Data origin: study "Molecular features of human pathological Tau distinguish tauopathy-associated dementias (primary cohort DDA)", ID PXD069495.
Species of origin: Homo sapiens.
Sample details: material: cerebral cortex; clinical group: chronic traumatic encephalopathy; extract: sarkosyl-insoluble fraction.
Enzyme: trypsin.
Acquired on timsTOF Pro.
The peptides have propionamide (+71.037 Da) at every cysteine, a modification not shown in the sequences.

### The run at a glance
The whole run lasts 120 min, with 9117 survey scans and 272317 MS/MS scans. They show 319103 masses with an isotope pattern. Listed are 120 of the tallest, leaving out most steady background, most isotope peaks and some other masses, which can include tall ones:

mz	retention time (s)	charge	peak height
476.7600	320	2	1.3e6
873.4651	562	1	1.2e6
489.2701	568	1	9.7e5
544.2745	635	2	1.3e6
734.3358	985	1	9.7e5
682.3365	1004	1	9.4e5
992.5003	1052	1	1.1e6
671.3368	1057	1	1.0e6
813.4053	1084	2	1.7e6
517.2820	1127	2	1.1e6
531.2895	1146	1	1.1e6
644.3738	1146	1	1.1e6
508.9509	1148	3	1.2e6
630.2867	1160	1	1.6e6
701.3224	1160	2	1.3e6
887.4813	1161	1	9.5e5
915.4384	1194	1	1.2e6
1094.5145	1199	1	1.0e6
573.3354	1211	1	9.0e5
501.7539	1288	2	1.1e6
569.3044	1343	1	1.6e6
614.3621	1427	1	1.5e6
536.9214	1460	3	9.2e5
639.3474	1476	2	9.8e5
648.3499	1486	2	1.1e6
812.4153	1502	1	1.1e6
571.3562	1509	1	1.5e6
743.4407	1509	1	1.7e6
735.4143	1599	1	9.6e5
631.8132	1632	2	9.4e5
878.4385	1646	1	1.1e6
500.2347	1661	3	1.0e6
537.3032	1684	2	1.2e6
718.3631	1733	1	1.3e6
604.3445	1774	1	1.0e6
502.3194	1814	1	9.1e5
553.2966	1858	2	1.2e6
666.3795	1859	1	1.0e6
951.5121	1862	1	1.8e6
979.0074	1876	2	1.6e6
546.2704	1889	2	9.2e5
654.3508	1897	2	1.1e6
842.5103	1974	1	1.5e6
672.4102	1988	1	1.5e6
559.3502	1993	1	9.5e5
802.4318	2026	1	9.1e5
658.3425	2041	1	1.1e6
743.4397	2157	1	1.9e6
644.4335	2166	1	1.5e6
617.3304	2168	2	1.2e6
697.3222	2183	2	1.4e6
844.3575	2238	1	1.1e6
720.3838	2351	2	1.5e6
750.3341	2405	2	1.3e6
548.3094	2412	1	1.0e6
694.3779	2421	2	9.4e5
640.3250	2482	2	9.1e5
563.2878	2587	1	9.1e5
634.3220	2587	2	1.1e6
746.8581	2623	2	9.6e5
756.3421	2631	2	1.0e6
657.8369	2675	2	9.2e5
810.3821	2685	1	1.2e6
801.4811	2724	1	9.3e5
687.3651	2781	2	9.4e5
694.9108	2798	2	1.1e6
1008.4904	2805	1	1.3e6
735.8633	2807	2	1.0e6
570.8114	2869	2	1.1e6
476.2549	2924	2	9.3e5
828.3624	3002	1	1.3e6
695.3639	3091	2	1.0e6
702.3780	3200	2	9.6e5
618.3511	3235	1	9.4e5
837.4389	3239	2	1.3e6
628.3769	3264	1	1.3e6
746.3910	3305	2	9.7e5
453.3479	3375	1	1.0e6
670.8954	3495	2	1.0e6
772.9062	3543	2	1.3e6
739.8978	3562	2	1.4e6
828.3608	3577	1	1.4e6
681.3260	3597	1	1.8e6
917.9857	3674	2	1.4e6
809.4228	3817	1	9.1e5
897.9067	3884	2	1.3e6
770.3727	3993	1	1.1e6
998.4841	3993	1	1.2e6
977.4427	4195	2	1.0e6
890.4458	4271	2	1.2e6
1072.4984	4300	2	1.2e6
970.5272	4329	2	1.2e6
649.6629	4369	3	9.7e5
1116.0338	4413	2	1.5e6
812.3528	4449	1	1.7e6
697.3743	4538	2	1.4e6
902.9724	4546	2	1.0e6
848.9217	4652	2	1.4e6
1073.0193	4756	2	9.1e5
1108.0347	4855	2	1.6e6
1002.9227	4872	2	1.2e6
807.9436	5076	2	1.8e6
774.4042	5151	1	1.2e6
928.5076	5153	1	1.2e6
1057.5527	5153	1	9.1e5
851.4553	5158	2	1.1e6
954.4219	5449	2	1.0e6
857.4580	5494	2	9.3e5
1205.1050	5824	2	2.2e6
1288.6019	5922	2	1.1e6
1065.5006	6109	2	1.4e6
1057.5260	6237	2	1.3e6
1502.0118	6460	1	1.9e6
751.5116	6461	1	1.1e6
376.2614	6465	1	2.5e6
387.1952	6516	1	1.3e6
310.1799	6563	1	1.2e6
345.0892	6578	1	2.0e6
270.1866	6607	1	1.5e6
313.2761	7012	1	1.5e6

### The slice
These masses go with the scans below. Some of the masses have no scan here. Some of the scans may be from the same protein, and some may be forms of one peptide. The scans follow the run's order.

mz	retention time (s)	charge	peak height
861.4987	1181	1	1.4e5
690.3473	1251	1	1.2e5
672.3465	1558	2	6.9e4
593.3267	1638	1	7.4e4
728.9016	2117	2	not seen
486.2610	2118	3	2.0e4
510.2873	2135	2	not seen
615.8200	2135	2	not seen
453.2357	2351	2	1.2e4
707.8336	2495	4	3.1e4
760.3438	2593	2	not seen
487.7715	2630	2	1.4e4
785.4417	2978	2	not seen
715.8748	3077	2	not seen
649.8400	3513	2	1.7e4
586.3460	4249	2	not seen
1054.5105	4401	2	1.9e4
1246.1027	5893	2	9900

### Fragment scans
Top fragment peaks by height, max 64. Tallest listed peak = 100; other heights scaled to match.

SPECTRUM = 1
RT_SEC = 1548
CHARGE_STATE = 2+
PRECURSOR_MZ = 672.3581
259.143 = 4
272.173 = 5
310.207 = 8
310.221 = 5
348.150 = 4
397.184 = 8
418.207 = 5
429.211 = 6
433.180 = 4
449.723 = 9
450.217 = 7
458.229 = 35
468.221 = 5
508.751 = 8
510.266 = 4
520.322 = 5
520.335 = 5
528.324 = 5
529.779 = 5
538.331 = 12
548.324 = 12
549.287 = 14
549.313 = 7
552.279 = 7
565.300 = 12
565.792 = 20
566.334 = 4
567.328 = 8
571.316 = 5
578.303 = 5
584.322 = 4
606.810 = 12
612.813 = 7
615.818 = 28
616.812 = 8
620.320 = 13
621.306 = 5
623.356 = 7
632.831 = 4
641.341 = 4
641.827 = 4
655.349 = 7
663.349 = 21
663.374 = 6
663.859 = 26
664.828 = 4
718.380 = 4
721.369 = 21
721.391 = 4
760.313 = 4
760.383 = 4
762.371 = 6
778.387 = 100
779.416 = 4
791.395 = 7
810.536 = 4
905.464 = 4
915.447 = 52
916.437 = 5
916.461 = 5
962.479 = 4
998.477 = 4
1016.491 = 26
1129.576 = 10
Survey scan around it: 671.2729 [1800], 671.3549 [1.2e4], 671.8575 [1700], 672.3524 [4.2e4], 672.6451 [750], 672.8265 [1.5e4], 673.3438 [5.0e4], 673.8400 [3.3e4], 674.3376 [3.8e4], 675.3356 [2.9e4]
Peptide: LTLTHGTAVCTR
Posterior probability: 0.99
Peak identities: 778.387 y7 | 915.447 y8 | 458.229 y8++ | 615.818 y11++ | 1016.491 y9 | 721.369 y6 | 663.349 p-H2O++ | 549.287 y4 | 620.320 y5 | 565.300 y10++ | 548.324 b5-H2O | 606.810 y11-H2O++ | 1129.576 y10 | 449.723 y8-NH3++ | 508.751 y9++ | 397.184 internal THGT | 310.207 b3-H2O | 450.217 y3 | 623.356 b6 | 760.383 y7-H2O | 566.334 b5 | 433.180 y3-NH3 | 259.143 y2-NH3 | 998.477 y9-H2O

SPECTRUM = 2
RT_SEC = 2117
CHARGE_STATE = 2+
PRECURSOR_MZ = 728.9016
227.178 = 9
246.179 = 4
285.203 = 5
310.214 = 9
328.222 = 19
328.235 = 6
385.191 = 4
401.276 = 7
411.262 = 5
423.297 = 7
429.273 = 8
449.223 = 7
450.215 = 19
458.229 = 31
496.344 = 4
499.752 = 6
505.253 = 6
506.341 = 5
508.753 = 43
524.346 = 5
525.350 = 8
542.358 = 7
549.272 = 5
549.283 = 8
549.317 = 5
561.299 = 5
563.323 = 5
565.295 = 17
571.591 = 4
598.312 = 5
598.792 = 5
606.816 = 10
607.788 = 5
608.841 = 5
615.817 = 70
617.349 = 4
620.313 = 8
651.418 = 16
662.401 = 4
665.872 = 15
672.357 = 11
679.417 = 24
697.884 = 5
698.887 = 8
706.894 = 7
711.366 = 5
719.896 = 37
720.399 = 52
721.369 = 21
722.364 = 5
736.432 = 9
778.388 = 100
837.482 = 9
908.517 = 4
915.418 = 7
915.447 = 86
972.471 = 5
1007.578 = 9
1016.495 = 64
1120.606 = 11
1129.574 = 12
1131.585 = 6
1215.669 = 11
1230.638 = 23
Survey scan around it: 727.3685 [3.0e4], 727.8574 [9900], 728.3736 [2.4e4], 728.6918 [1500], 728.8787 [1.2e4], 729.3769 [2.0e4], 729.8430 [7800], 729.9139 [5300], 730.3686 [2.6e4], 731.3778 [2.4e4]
Against scan 1, the neutral mass is about 113.09 Da heavier. Shared peaks include that scan's y7, y8, y8++, y9, y9++, y10, y10++ and y11++. Moved by the same mass: that scan's b5 to 679.417 (b6 here), b6 to 736.432 (b7 here).
Peptide: ILTLTHGTAVCTR
Posterior probability: 0.99
Peak identities: 778.388 y7 | 915.447 y8 | 615.817 y11++ | 1016.495 y9 | 720.399 p-NH3++ | 508.753 y9++ | 719.896 p-H2O++ | 458.229 y8++ | 679.417 b6 | 1230.638 y11 | 721.369 y6 | 450.215 y3 | 328.222 b3 | 565.295 y10++ | 651.418 a6 | 1129.574 y10 | 672.357 y12++ | 606.816 y11-H2O++ | 310.214 b3-H2O | 837.482 b8 | 1007.578 b10 | 227.178 b2 | 736.432 b7 | 549.283 y4 | 429.273 internal LTLT | 620.313 y5 | 449.223 y8-H2O++ | 542.358 b5 | 423.297 b4-H2O | 499.752 y9-H2O++ | 524.346 b5-H2O | 908.517 b9

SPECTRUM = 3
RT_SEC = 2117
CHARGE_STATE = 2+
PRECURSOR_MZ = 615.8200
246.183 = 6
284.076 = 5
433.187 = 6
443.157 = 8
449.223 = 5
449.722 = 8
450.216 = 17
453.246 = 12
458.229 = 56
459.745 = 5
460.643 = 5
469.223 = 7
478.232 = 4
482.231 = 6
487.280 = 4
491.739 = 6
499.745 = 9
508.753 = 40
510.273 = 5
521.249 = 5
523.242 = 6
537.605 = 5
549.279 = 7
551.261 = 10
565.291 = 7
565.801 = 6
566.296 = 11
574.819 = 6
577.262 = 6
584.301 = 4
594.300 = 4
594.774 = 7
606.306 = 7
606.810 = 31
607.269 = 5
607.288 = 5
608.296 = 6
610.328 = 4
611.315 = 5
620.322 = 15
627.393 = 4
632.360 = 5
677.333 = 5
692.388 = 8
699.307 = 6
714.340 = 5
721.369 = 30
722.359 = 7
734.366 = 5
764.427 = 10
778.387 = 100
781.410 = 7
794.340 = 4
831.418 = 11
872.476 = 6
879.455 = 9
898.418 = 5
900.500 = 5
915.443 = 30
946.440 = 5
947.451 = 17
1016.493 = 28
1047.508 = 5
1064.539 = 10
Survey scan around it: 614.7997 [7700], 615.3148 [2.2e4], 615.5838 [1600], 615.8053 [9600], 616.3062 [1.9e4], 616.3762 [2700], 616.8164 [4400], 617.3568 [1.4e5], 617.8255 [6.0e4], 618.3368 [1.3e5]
Compared with scan 1, this peptide measures about 113.08 Da lighter. The peaks in common include scan 1's y5, y6, y7, y8, y8++, y9, y9++ and y10++. Shifted by that mass: that scan's b5 to 453.246 (b4 here), b6 to 510.273 (b5 here).
Peptide: TLTHGTAVCTR
Posterior probability: 0.99
Peak identities: 778.387 y7 | 458.229 y8++ | 508.753 y9++ | 606.810 p-H2O++ | 915.443 y8 | 721.369 y6 | 1016.493 y9 | 450.216 y3 | 620.322 y5 | 453.246 b4 | 499.745 y9-H2O++ | 449.722 y8-NH3++ | 549.279 y4 | 781.410 b8 | 469.223 b9-H2O++ | 565.291 y10++ | 433.187 y3-NH3 | 898.418 y8-NH3 | 449.223 y8-H2O++ | 510.273 b5 | 611.315 b6 | 478.232 b9++

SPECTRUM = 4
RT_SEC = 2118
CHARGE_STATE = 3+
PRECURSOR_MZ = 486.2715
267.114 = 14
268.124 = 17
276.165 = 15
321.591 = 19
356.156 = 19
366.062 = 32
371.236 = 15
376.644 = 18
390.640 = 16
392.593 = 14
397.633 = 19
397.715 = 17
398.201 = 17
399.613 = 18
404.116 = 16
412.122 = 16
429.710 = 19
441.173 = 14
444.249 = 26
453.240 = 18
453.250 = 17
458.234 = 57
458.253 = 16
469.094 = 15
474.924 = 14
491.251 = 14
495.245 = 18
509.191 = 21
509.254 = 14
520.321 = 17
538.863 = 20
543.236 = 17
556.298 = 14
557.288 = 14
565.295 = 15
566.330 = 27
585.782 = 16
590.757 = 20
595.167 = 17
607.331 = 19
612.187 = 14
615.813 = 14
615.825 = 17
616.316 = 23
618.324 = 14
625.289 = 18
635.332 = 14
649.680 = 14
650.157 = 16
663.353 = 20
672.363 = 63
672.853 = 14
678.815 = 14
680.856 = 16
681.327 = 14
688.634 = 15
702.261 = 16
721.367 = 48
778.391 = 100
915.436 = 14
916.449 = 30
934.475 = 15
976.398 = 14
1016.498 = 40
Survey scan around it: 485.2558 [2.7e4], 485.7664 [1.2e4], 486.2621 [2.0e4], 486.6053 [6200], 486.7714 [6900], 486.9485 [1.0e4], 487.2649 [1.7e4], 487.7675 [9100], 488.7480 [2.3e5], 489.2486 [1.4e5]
The same neutral mass as scan 2, in a different charge state and at about the same time. The peaks in common include that scan's y6, y7, y8, y8++, y9, y10++, y11++ and y12++.
Peptide: ILTLTHGTAVCTR
Posterior probability: 0.99
Peak identities: 778.391 y7 | 672.363 y12++ | 458.234 y8++ | 721.367 y6 | 1016.498 y9 | 663.353 y12-H2O++ | 453.250 internal TLTH | 565.295 y10++ | 276.165 y2 | 615.813 y11++ | 556.298 y10-H2O++ | 915.436 y8

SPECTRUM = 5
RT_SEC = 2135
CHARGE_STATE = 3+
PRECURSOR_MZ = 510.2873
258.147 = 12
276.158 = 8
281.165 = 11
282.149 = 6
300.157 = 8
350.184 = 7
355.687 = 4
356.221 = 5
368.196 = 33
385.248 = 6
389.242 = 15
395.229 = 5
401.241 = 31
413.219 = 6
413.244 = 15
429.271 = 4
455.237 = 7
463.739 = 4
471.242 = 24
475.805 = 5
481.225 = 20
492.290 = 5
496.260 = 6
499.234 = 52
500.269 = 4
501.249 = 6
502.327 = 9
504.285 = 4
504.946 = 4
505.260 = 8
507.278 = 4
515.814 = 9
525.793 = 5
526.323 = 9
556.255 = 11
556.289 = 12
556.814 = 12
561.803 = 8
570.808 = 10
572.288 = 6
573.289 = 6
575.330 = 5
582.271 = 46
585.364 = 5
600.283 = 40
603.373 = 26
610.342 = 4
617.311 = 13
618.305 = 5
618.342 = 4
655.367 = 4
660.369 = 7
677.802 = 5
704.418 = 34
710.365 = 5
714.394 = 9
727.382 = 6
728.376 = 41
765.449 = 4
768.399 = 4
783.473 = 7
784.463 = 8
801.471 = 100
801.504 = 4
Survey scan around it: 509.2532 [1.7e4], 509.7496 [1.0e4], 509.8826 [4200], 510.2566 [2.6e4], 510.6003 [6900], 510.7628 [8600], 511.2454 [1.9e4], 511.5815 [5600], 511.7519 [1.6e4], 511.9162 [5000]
Peptide: QVAS[-18.0106]MTKPTTIIEK
Posterior probability: 0.75
Not ruled out: something else (0.25)
Peak identities: 801.471 y7 | 499.234 b5 | 582.271 b6-H2O | 728.376 b7 | 600.283 b6 | 704.418 y6 | 368.196 b4 | 401.241 y7++ | 603.373 y5 | 471.242 a5 | 481.225 b5-H2O | 389.242 y3 | 413.244 internal PTTI | 258.147 y2-H2O | 281.165 b3-H2O | 570.808 b11++ | 502.327 y4 | 515.814 y9++ | 526.323 internal PTTII | 300.157 internal PTT | 505.260 b10-H2O++ | 276.158 y2 | 561.803 b11-H2O++ | 350.184 b4-H2O | 783.473 y7-H2O | 455.237 b9-NH3++ | 413.219 b8++ | 282.149 b3-NH3 | 572.288 a6 | 585.364 y5-H2O | 356.221 internal IIE | 710.365 b7-H2O | 504.285 p-H2O+++ | 618.342 b12-H2O++ | 463.739 b9++ | 355.687 b7-H2O++ | 429.271 internal TTII | 655.367 internal PTTIIE

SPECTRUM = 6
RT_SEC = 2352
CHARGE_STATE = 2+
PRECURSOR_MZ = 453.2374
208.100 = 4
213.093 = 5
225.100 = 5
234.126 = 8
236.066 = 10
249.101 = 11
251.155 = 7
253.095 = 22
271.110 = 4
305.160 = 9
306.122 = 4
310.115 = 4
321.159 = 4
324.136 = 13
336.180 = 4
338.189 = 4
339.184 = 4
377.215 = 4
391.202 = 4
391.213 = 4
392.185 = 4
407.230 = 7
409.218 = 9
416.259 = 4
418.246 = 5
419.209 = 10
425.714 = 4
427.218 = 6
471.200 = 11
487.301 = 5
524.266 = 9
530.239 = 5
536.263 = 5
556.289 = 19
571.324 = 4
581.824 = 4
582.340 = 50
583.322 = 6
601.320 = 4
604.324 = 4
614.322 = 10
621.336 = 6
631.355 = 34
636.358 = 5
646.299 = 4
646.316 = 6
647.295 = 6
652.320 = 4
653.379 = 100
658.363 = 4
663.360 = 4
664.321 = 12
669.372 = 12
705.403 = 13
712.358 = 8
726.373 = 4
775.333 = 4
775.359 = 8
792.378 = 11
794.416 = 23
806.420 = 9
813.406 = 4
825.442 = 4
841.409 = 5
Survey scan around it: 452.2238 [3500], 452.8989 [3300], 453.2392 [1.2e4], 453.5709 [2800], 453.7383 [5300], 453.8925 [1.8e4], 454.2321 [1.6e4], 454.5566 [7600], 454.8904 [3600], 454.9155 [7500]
Peptide: DHAFLFR
Posterior probability: 0.75
Not ruled out: something else (0.25)
Peak identities: 653.379 y5 | 582.340 y4 | 253.095 b2 | 324.136 b3 | 471.200 b4 | 305.160 y2-NH3 | 225.100 a2 | 418.246 y3-NH3 | 636.358 y5-NH3 | 306.122 b3-H2O

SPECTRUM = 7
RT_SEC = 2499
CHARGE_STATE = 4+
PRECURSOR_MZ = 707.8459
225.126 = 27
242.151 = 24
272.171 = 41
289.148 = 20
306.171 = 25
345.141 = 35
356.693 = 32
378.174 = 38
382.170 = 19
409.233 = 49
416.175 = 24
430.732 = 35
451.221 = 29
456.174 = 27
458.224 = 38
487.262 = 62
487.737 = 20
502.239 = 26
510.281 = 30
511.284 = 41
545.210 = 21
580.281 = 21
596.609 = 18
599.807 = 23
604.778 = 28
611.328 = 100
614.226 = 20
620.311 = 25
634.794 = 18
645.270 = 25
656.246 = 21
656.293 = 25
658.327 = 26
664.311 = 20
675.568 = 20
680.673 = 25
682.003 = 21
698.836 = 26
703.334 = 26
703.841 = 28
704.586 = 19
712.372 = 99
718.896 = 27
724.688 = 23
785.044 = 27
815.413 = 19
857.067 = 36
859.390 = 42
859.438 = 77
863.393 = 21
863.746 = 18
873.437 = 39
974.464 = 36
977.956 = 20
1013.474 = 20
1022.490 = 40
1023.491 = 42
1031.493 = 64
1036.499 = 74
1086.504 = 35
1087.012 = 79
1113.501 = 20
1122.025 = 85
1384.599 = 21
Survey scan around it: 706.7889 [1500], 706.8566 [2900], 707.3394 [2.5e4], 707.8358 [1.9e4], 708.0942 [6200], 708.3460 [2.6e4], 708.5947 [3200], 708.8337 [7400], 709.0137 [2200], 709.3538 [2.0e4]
Peptide: LQTDQAEASRPQWGTQGDFTTTHPR
Posterior probability: 0.99
Peak identities: 611.328 y5 | 712.372 y6 | 1122.025 y20++ | 1087.012 y19++ isotope | 859.438 y7 | 1031.493 y9 | 409.233 y3 | 272.171 y2 | 458.224 b4 | 974.464 y8 | 345.141 internal QTD | 1086.504 y19++ | 356.693 y6++ | 510.281 y4 | 451.221 internal FTTT | 225.126 b2-NH3 | 703.334 p-H2O++++ | 306.171 y5++ | 242.151 b2 | 724.688 y19+++ | 580.281 y10++ | 487.737 y8++ | 977.956 y17-NH3++ | 1013.474 y9-H2O | 1113.501 y20-NH3++

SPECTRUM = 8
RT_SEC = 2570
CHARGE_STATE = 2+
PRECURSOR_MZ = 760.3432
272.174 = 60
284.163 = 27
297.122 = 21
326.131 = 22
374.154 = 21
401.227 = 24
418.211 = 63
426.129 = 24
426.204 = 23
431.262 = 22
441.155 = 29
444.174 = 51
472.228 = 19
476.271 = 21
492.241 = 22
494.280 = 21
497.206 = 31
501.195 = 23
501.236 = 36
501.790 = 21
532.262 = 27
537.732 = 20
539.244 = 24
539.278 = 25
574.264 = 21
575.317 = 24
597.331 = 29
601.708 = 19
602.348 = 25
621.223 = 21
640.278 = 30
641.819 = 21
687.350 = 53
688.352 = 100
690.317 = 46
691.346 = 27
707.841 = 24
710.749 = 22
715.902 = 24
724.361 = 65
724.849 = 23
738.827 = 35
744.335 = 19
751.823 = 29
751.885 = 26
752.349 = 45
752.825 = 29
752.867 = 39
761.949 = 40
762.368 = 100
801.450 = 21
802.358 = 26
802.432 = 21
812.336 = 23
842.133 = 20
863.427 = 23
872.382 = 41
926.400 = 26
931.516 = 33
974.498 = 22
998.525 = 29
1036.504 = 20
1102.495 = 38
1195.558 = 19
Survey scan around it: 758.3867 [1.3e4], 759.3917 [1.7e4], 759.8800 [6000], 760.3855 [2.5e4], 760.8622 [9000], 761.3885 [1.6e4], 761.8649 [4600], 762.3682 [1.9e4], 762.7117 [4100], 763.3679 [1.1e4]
Peptide: HGMDEFISANPCK
Posterior probability: 0.90
Peak identities: 418.211 y3 | 690.317 y6 | 751.823 p-NH3++ | 441.155 b4 | 532.262 y4 | 812.336 b7-H2O | 326.131 b3

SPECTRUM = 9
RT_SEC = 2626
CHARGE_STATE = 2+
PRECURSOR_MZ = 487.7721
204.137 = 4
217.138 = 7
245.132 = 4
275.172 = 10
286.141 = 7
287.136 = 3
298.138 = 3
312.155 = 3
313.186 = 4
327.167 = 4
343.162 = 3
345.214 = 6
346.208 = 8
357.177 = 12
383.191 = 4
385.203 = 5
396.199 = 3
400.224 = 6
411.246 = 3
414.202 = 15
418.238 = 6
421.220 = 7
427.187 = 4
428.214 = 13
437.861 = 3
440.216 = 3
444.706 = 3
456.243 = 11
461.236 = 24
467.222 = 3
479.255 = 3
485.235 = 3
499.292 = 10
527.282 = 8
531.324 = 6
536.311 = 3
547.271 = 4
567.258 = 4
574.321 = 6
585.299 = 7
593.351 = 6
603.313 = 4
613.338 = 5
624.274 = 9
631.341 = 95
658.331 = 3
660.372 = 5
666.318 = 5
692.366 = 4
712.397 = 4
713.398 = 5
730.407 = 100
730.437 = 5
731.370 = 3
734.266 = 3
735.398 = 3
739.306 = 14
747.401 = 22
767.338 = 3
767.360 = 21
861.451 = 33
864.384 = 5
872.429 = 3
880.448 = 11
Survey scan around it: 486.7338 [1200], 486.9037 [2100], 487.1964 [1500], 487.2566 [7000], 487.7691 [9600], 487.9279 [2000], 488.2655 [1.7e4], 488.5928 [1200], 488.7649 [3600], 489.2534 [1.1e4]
Peptide: LMVGLDAAGK
Posterior probability: 0.99
Peak identities: 730.407 y8 | 631.341 y7 | 861.451 y9 | 461.236 y5 | 357.177 internal GLDA | 275.172 y3 | 346.208 y4 | 286.141 internal GLD | 217.138 a2 | 574.321 y6 | 613.338 y7-H2O | 245.132 b2 | 204.137 y2 | 712.397 y8-H2O | 479.255 p-NH3++

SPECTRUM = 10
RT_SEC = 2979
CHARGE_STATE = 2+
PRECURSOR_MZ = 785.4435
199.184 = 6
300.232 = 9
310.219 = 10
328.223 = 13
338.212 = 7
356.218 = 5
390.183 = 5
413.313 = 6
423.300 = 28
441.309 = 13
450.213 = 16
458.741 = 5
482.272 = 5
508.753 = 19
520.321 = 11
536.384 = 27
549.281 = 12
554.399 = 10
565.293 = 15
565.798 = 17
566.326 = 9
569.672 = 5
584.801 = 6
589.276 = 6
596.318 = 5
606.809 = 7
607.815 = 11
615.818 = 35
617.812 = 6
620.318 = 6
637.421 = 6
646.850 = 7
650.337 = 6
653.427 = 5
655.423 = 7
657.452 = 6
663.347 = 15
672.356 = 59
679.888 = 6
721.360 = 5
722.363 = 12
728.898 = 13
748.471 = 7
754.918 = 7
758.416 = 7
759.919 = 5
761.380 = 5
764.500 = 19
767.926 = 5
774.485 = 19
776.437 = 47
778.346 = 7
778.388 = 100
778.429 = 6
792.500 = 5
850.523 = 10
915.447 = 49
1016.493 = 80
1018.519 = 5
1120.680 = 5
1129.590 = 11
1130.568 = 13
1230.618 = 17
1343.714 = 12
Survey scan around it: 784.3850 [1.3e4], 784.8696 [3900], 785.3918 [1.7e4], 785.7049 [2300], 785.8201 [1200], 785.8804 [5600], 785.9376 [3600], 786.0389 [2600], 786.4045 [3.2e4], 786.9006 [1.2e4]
Against scan 4, this peptide measures about 113.08 Da heavier. Recurring here: scan 4's y6, y7, y8, y9, y10++, y11++ and y12++.
Peptide: LILTLTHGTAVCTR
Posterior probability: 0.99
Peak identities: 778.388 y7 | 1016.493 y9 | 672.356 y12++ | 915.447 y8 | 776.437 p-H2O++ | 615.818 y11++ | 423.300 b4-H2O | 536.384 b5-H2O | 764.500 a7 | 508.753 y9++ | 774.485 b7-H2O | 1230.618 y11 | 565.798 y10++ isotope | 450.213 y3 | 565.293 y10++ | 663.347 y12-H2O++ | 328.223 internal ILT | 728.898 y13++ | 441.309 b4 | 549.281 y4 | 1343.714 y12 | 1129.590 y10 | 554.399 b5 | 606.809 y11-H2O++ | 637.421 b6-H2O | 620.318 y5 | 199.184 a2 | 413.313 a4 | 1120.680 b11 | 792.500 b7 | 721.360 y6

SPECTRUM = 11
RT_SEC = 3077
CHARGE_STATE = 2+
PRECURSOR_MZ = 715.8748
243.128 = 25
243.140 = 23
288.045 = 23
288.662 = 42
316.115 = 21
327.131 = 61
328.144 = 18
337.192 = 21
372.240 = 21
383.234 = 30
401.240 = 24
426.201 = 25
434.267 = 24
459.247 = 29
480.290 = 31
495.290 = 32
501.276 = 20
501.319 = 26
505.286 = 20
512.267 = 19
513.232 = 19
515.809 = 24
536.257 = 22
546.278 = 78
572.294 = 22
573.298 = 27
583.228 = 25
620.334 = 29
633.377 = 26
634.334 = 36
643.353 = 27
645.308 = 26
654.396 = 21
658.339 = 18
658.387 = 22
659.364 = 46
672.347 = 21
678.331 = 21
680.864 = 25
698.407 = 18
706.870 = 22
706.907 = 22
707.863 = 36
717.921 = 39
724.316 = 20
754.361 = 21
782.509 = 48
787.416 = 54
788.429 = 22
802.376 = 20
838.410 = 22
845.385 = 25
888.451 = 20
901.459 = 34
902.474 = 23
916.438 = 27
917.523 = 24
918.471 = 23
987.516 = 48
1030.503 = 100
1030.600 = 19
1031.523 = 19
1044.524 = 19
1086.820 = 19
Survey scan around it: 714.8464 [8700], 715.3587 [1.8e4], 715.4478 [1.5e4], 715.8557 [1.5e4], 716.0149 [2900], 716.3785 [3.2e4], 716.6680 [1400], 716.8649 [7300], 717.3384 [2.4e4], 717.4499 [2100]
Peptide: SSLLENQISHFR
Posterior probability: 0.99
Peak identities: 1030.503 y8 | 546.278 y4 | 787.416 y6 | 659.364 y5 | 901.459 y7 | 383.234 b4-H2O | 620.334 y10-NH3++ | 459.247 y3 | 401.240 b4 | 706.870 p-H2O++ | 572.294 y9++ | 754.361 b7-H2O | 672.347 y11++ | 512.267 b5-H2O

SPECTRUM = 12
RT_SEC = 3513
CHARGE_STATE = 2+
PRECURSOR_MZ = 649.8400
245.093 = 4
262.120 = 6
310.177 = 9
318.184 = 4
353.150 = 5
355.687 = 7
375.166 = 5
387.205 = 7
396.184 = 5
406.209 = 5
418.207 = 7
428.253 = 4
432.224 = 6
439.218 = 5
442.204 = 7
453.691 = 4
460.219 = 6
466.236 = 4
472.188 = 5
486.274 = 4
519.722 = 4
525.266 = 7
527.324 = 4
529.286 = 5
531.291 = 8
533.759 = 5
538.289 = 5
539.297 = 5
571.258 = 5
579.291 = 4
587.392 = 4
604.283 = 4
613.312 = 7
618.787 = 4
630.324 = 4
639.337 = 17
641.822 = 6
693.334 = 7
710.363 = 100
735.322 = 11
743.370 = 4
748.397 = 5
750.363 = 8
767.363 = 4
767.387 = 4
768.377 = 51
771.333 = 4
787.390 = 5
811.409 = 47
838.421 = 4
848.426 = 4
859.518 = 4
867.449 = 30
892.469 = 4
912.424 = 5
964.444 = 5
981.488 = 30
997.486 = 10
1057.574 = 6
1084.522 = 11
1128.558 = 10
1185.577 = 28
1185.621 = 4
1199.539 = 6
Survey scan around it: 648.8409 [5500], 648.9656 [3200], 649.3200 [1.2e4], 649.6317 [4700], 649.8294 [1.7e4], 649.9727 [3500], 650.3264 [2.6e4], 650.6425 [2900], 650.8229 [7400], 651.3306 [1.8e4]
Peptide: IGFNVETVEYK
Posterior probability: 0.99
Peak identities: 768.377 y6 | 981.488 y8 | 867.449 y7 | 1185.577 y10 | 639.337 y5 | 1128.558 y9 | 310.177 y2 | 531.291 b5 | 750.363 y6-H2O | 418.207 internal GFNV | 432.224 b4 | 439.218 y3 | 538.289 y4 | 743.370 b7-H2O | 318.184 b3

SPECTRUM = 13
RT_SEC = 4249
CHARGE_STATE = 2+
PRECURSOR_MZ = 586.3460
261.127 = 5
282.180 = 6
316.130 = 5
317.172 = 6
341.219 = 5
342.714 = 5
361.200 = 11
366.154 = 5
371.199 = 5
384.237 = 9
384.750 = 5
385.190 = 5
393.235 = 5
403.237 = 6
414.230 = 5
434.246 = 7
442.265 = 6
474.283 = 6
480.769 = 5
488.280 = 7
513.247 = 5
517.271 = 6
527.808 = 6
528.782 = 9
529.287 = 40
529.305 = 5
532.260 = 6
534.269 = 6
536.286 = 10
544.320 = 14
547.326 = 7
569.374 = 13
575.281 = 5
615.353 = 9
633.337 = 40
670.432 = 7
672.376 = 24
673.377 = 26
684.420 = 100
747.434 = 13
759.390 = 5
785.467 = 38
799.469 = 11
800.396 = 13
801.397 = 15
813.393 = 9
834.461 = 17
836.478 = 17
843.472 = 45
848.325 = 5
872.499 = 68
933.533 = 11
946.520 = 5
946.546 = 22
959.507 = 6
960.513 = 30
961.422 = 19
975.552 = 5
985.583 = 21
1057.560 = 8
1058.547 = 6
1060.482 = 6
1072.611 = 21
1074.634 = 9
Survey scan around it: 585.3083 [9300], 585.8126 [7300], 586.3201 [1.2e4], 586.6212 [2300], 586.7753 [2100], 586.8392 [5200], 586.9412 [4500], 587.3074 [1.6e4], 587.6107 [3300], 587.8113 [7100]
Peptide: VSLSTPIIWR
Posterior probability: 0.99
Peak identities: 684.420 y5 | 872.499 y7 | 785.467 y6 | 985.583 y8 | 1072.611 y9 | 361.200 y2 | 282.180 b3-H2O | 474.283 y3 | 527.808 y9-H2O++ | 393.235 y6++ | 342.714 y5++

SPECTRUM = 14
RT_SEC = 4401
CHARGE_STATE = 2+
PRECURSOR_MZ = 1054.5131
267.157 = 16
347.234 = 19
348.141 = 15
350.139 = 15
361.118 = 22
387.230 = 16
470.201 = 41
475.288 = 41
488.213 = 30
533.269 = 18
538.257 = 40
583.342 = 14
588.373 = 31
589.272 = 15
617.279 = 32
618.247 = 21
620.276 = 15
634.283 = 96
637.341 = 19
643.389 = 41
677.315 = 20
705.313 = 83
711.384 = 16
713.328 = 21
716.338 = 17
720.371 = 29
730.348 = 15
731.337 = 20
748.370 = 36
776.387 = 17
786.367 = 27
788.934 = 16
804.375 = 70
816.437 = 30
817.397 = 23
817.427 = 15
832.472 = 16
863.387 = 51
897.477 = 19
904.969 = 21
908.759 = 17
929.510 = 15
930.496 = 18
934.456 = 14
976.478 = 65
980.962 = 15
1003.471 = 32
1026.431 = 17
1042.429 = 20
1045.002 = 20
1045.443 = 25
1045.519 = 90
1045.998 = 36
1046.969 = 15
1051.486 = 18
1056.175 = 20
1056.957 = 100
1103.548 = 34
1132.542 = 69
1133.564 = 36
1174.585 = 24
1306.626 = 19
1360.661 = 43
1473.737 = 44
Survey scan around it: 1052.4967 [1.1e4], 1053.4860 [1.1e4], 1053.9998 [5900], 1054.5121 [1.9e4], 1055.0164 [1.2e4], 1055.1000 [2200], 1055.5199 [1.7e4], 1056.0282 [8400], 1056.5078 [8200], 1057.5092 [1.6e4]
Peptide: SQNSAFLDIGDENEIQLSK
Posterior probability: 0.99
Peak identities: 1045.519 p-H2O++ | 1132.542 y10 | 976.478 b9 | 863.387 b8 | 1473.737 y13 | 1360.661 y12 | 470.201 b5-H2O | 475.288 y4 | 538.257 y9++ | 1045.998 p-NH3++ | 748.370 b7 | 617.279 b6-H2O | 588.373 y5 | 488.213 b5 | 720.371 a7 | 618.247 b6-NH3 | 731.337 b7-NH3 | 347.234 y3 | 730.348 b7-H2O

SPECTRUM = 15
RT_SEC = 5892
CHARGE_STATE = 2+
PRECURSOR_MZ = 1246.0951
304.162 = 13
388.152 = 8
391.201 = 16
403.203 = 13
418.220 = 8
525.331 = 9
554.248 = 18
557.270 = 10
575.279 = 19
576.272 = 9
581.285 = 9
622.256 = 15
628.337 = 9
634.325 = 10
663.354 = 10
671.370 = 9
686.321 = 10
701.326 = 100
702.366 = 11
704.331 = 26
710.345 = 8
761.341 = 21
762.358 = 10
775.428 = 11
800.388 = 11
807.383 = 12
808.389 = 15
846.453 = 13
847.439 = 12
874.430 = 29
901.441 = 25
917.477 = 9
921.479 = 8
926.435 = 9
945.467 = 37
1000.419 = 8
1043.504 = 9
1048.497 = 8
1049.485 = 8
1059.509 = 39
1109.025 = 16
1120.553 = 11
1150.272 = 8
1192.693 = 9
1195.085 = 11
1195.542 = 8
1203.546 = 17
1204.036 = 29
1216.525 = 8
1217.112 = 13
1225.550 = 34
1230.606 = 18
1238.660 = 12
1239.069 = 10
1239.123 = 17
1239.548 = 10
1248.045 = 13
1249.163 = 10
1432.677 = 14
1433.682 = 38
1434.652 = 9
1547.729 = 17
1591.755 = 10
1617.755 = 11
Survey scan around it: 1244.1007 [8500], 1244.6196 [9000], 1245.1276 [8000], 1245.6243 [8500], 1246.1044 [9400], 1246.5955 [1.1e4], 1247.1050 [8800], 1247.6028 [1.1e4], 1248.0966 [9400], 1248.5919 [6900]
Peptide: AGFALDEGIANPTDAFTVFYSER
Posterior probability: 0.99
Peak identities: 701.326 y5 | 1059.509 b11 | 945.467 b10 | 874.430 b9 | 704.331 b7 | 901.441 y7 | 761.341 b8 | 575.279 b6 | 554.248 y4 | 1432.677 y12 | 304.162 y2 | 800.388 y6 | 1617.755 y14 | 686.321 b7-H2O | 557.270 b6-H2O | 917.477 a10 | 1048.497 y8

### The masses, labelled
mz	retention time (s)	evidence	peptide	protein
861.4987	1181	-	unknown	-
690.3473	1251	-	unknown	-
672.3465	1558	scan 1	LTLTHGTAVCTR	FABP3
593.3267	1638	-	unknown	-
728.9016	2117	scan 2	ILTLTHGTAVCTR	FABP3
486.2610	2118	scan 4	ILTLTHGTAVCTR	FABP3
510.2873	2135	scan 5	QVAS[-18.0106]MTKPTTIIEK (uncertain)	FABP3, if the peptide is right
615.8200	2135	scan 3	TLTHGTAVCTR	FABP3
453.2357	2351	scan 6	DHAFLFR (uncertain)	CADPS2, if the peptide is right
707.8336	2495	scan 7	LQTDQAEASRPQWGTQGDFTTTHPR	CADPS2
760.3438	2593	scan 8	HGMDEFISANPCK	CADPS2
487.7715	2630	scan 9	LMVGLDAAGK	ARF1 (or a close relative)
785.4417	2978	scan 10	LILTLTHGTAVCTR	FABP3
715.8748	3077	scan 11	SSLLENQISHFR	CADPS2
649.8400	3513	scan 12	IGFNVETVEYK	ARF1 (or a close relative)
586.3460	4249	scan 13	VSLSTPIIWR	TSPYL1
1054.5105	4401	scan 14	SQNSAFLDIGDENEIQLSK	CADPS2
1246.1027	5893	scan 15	AGFALDEGIANPTDAFTVFYSER	ACY1

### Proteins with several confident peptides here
- Scans 1, 2, 3, 4 and 10: 4 peptides of Fatty acid-binding protein, heart (FABP3, P05413). These scans cover residues 114-127 of its 133 residues. Scan 5 may belong here too.
- Scans 7, 8, 11 and 14: 4 peptides of Calcium-dependent secretion activator 2 (CADPS2, Q86UW7). These scans cover residues 340-358, 397-421, 628-640 and 752-763 of its 1296 residues. Scan 6 may belong here too.
- Scans 9 and 12: 2 peptides of ADP-ribosylation factor 1 (ARF1, P84077). These scans cover residues 21-30 and 49-59 of its 181 residues. Each could also come from a close relative.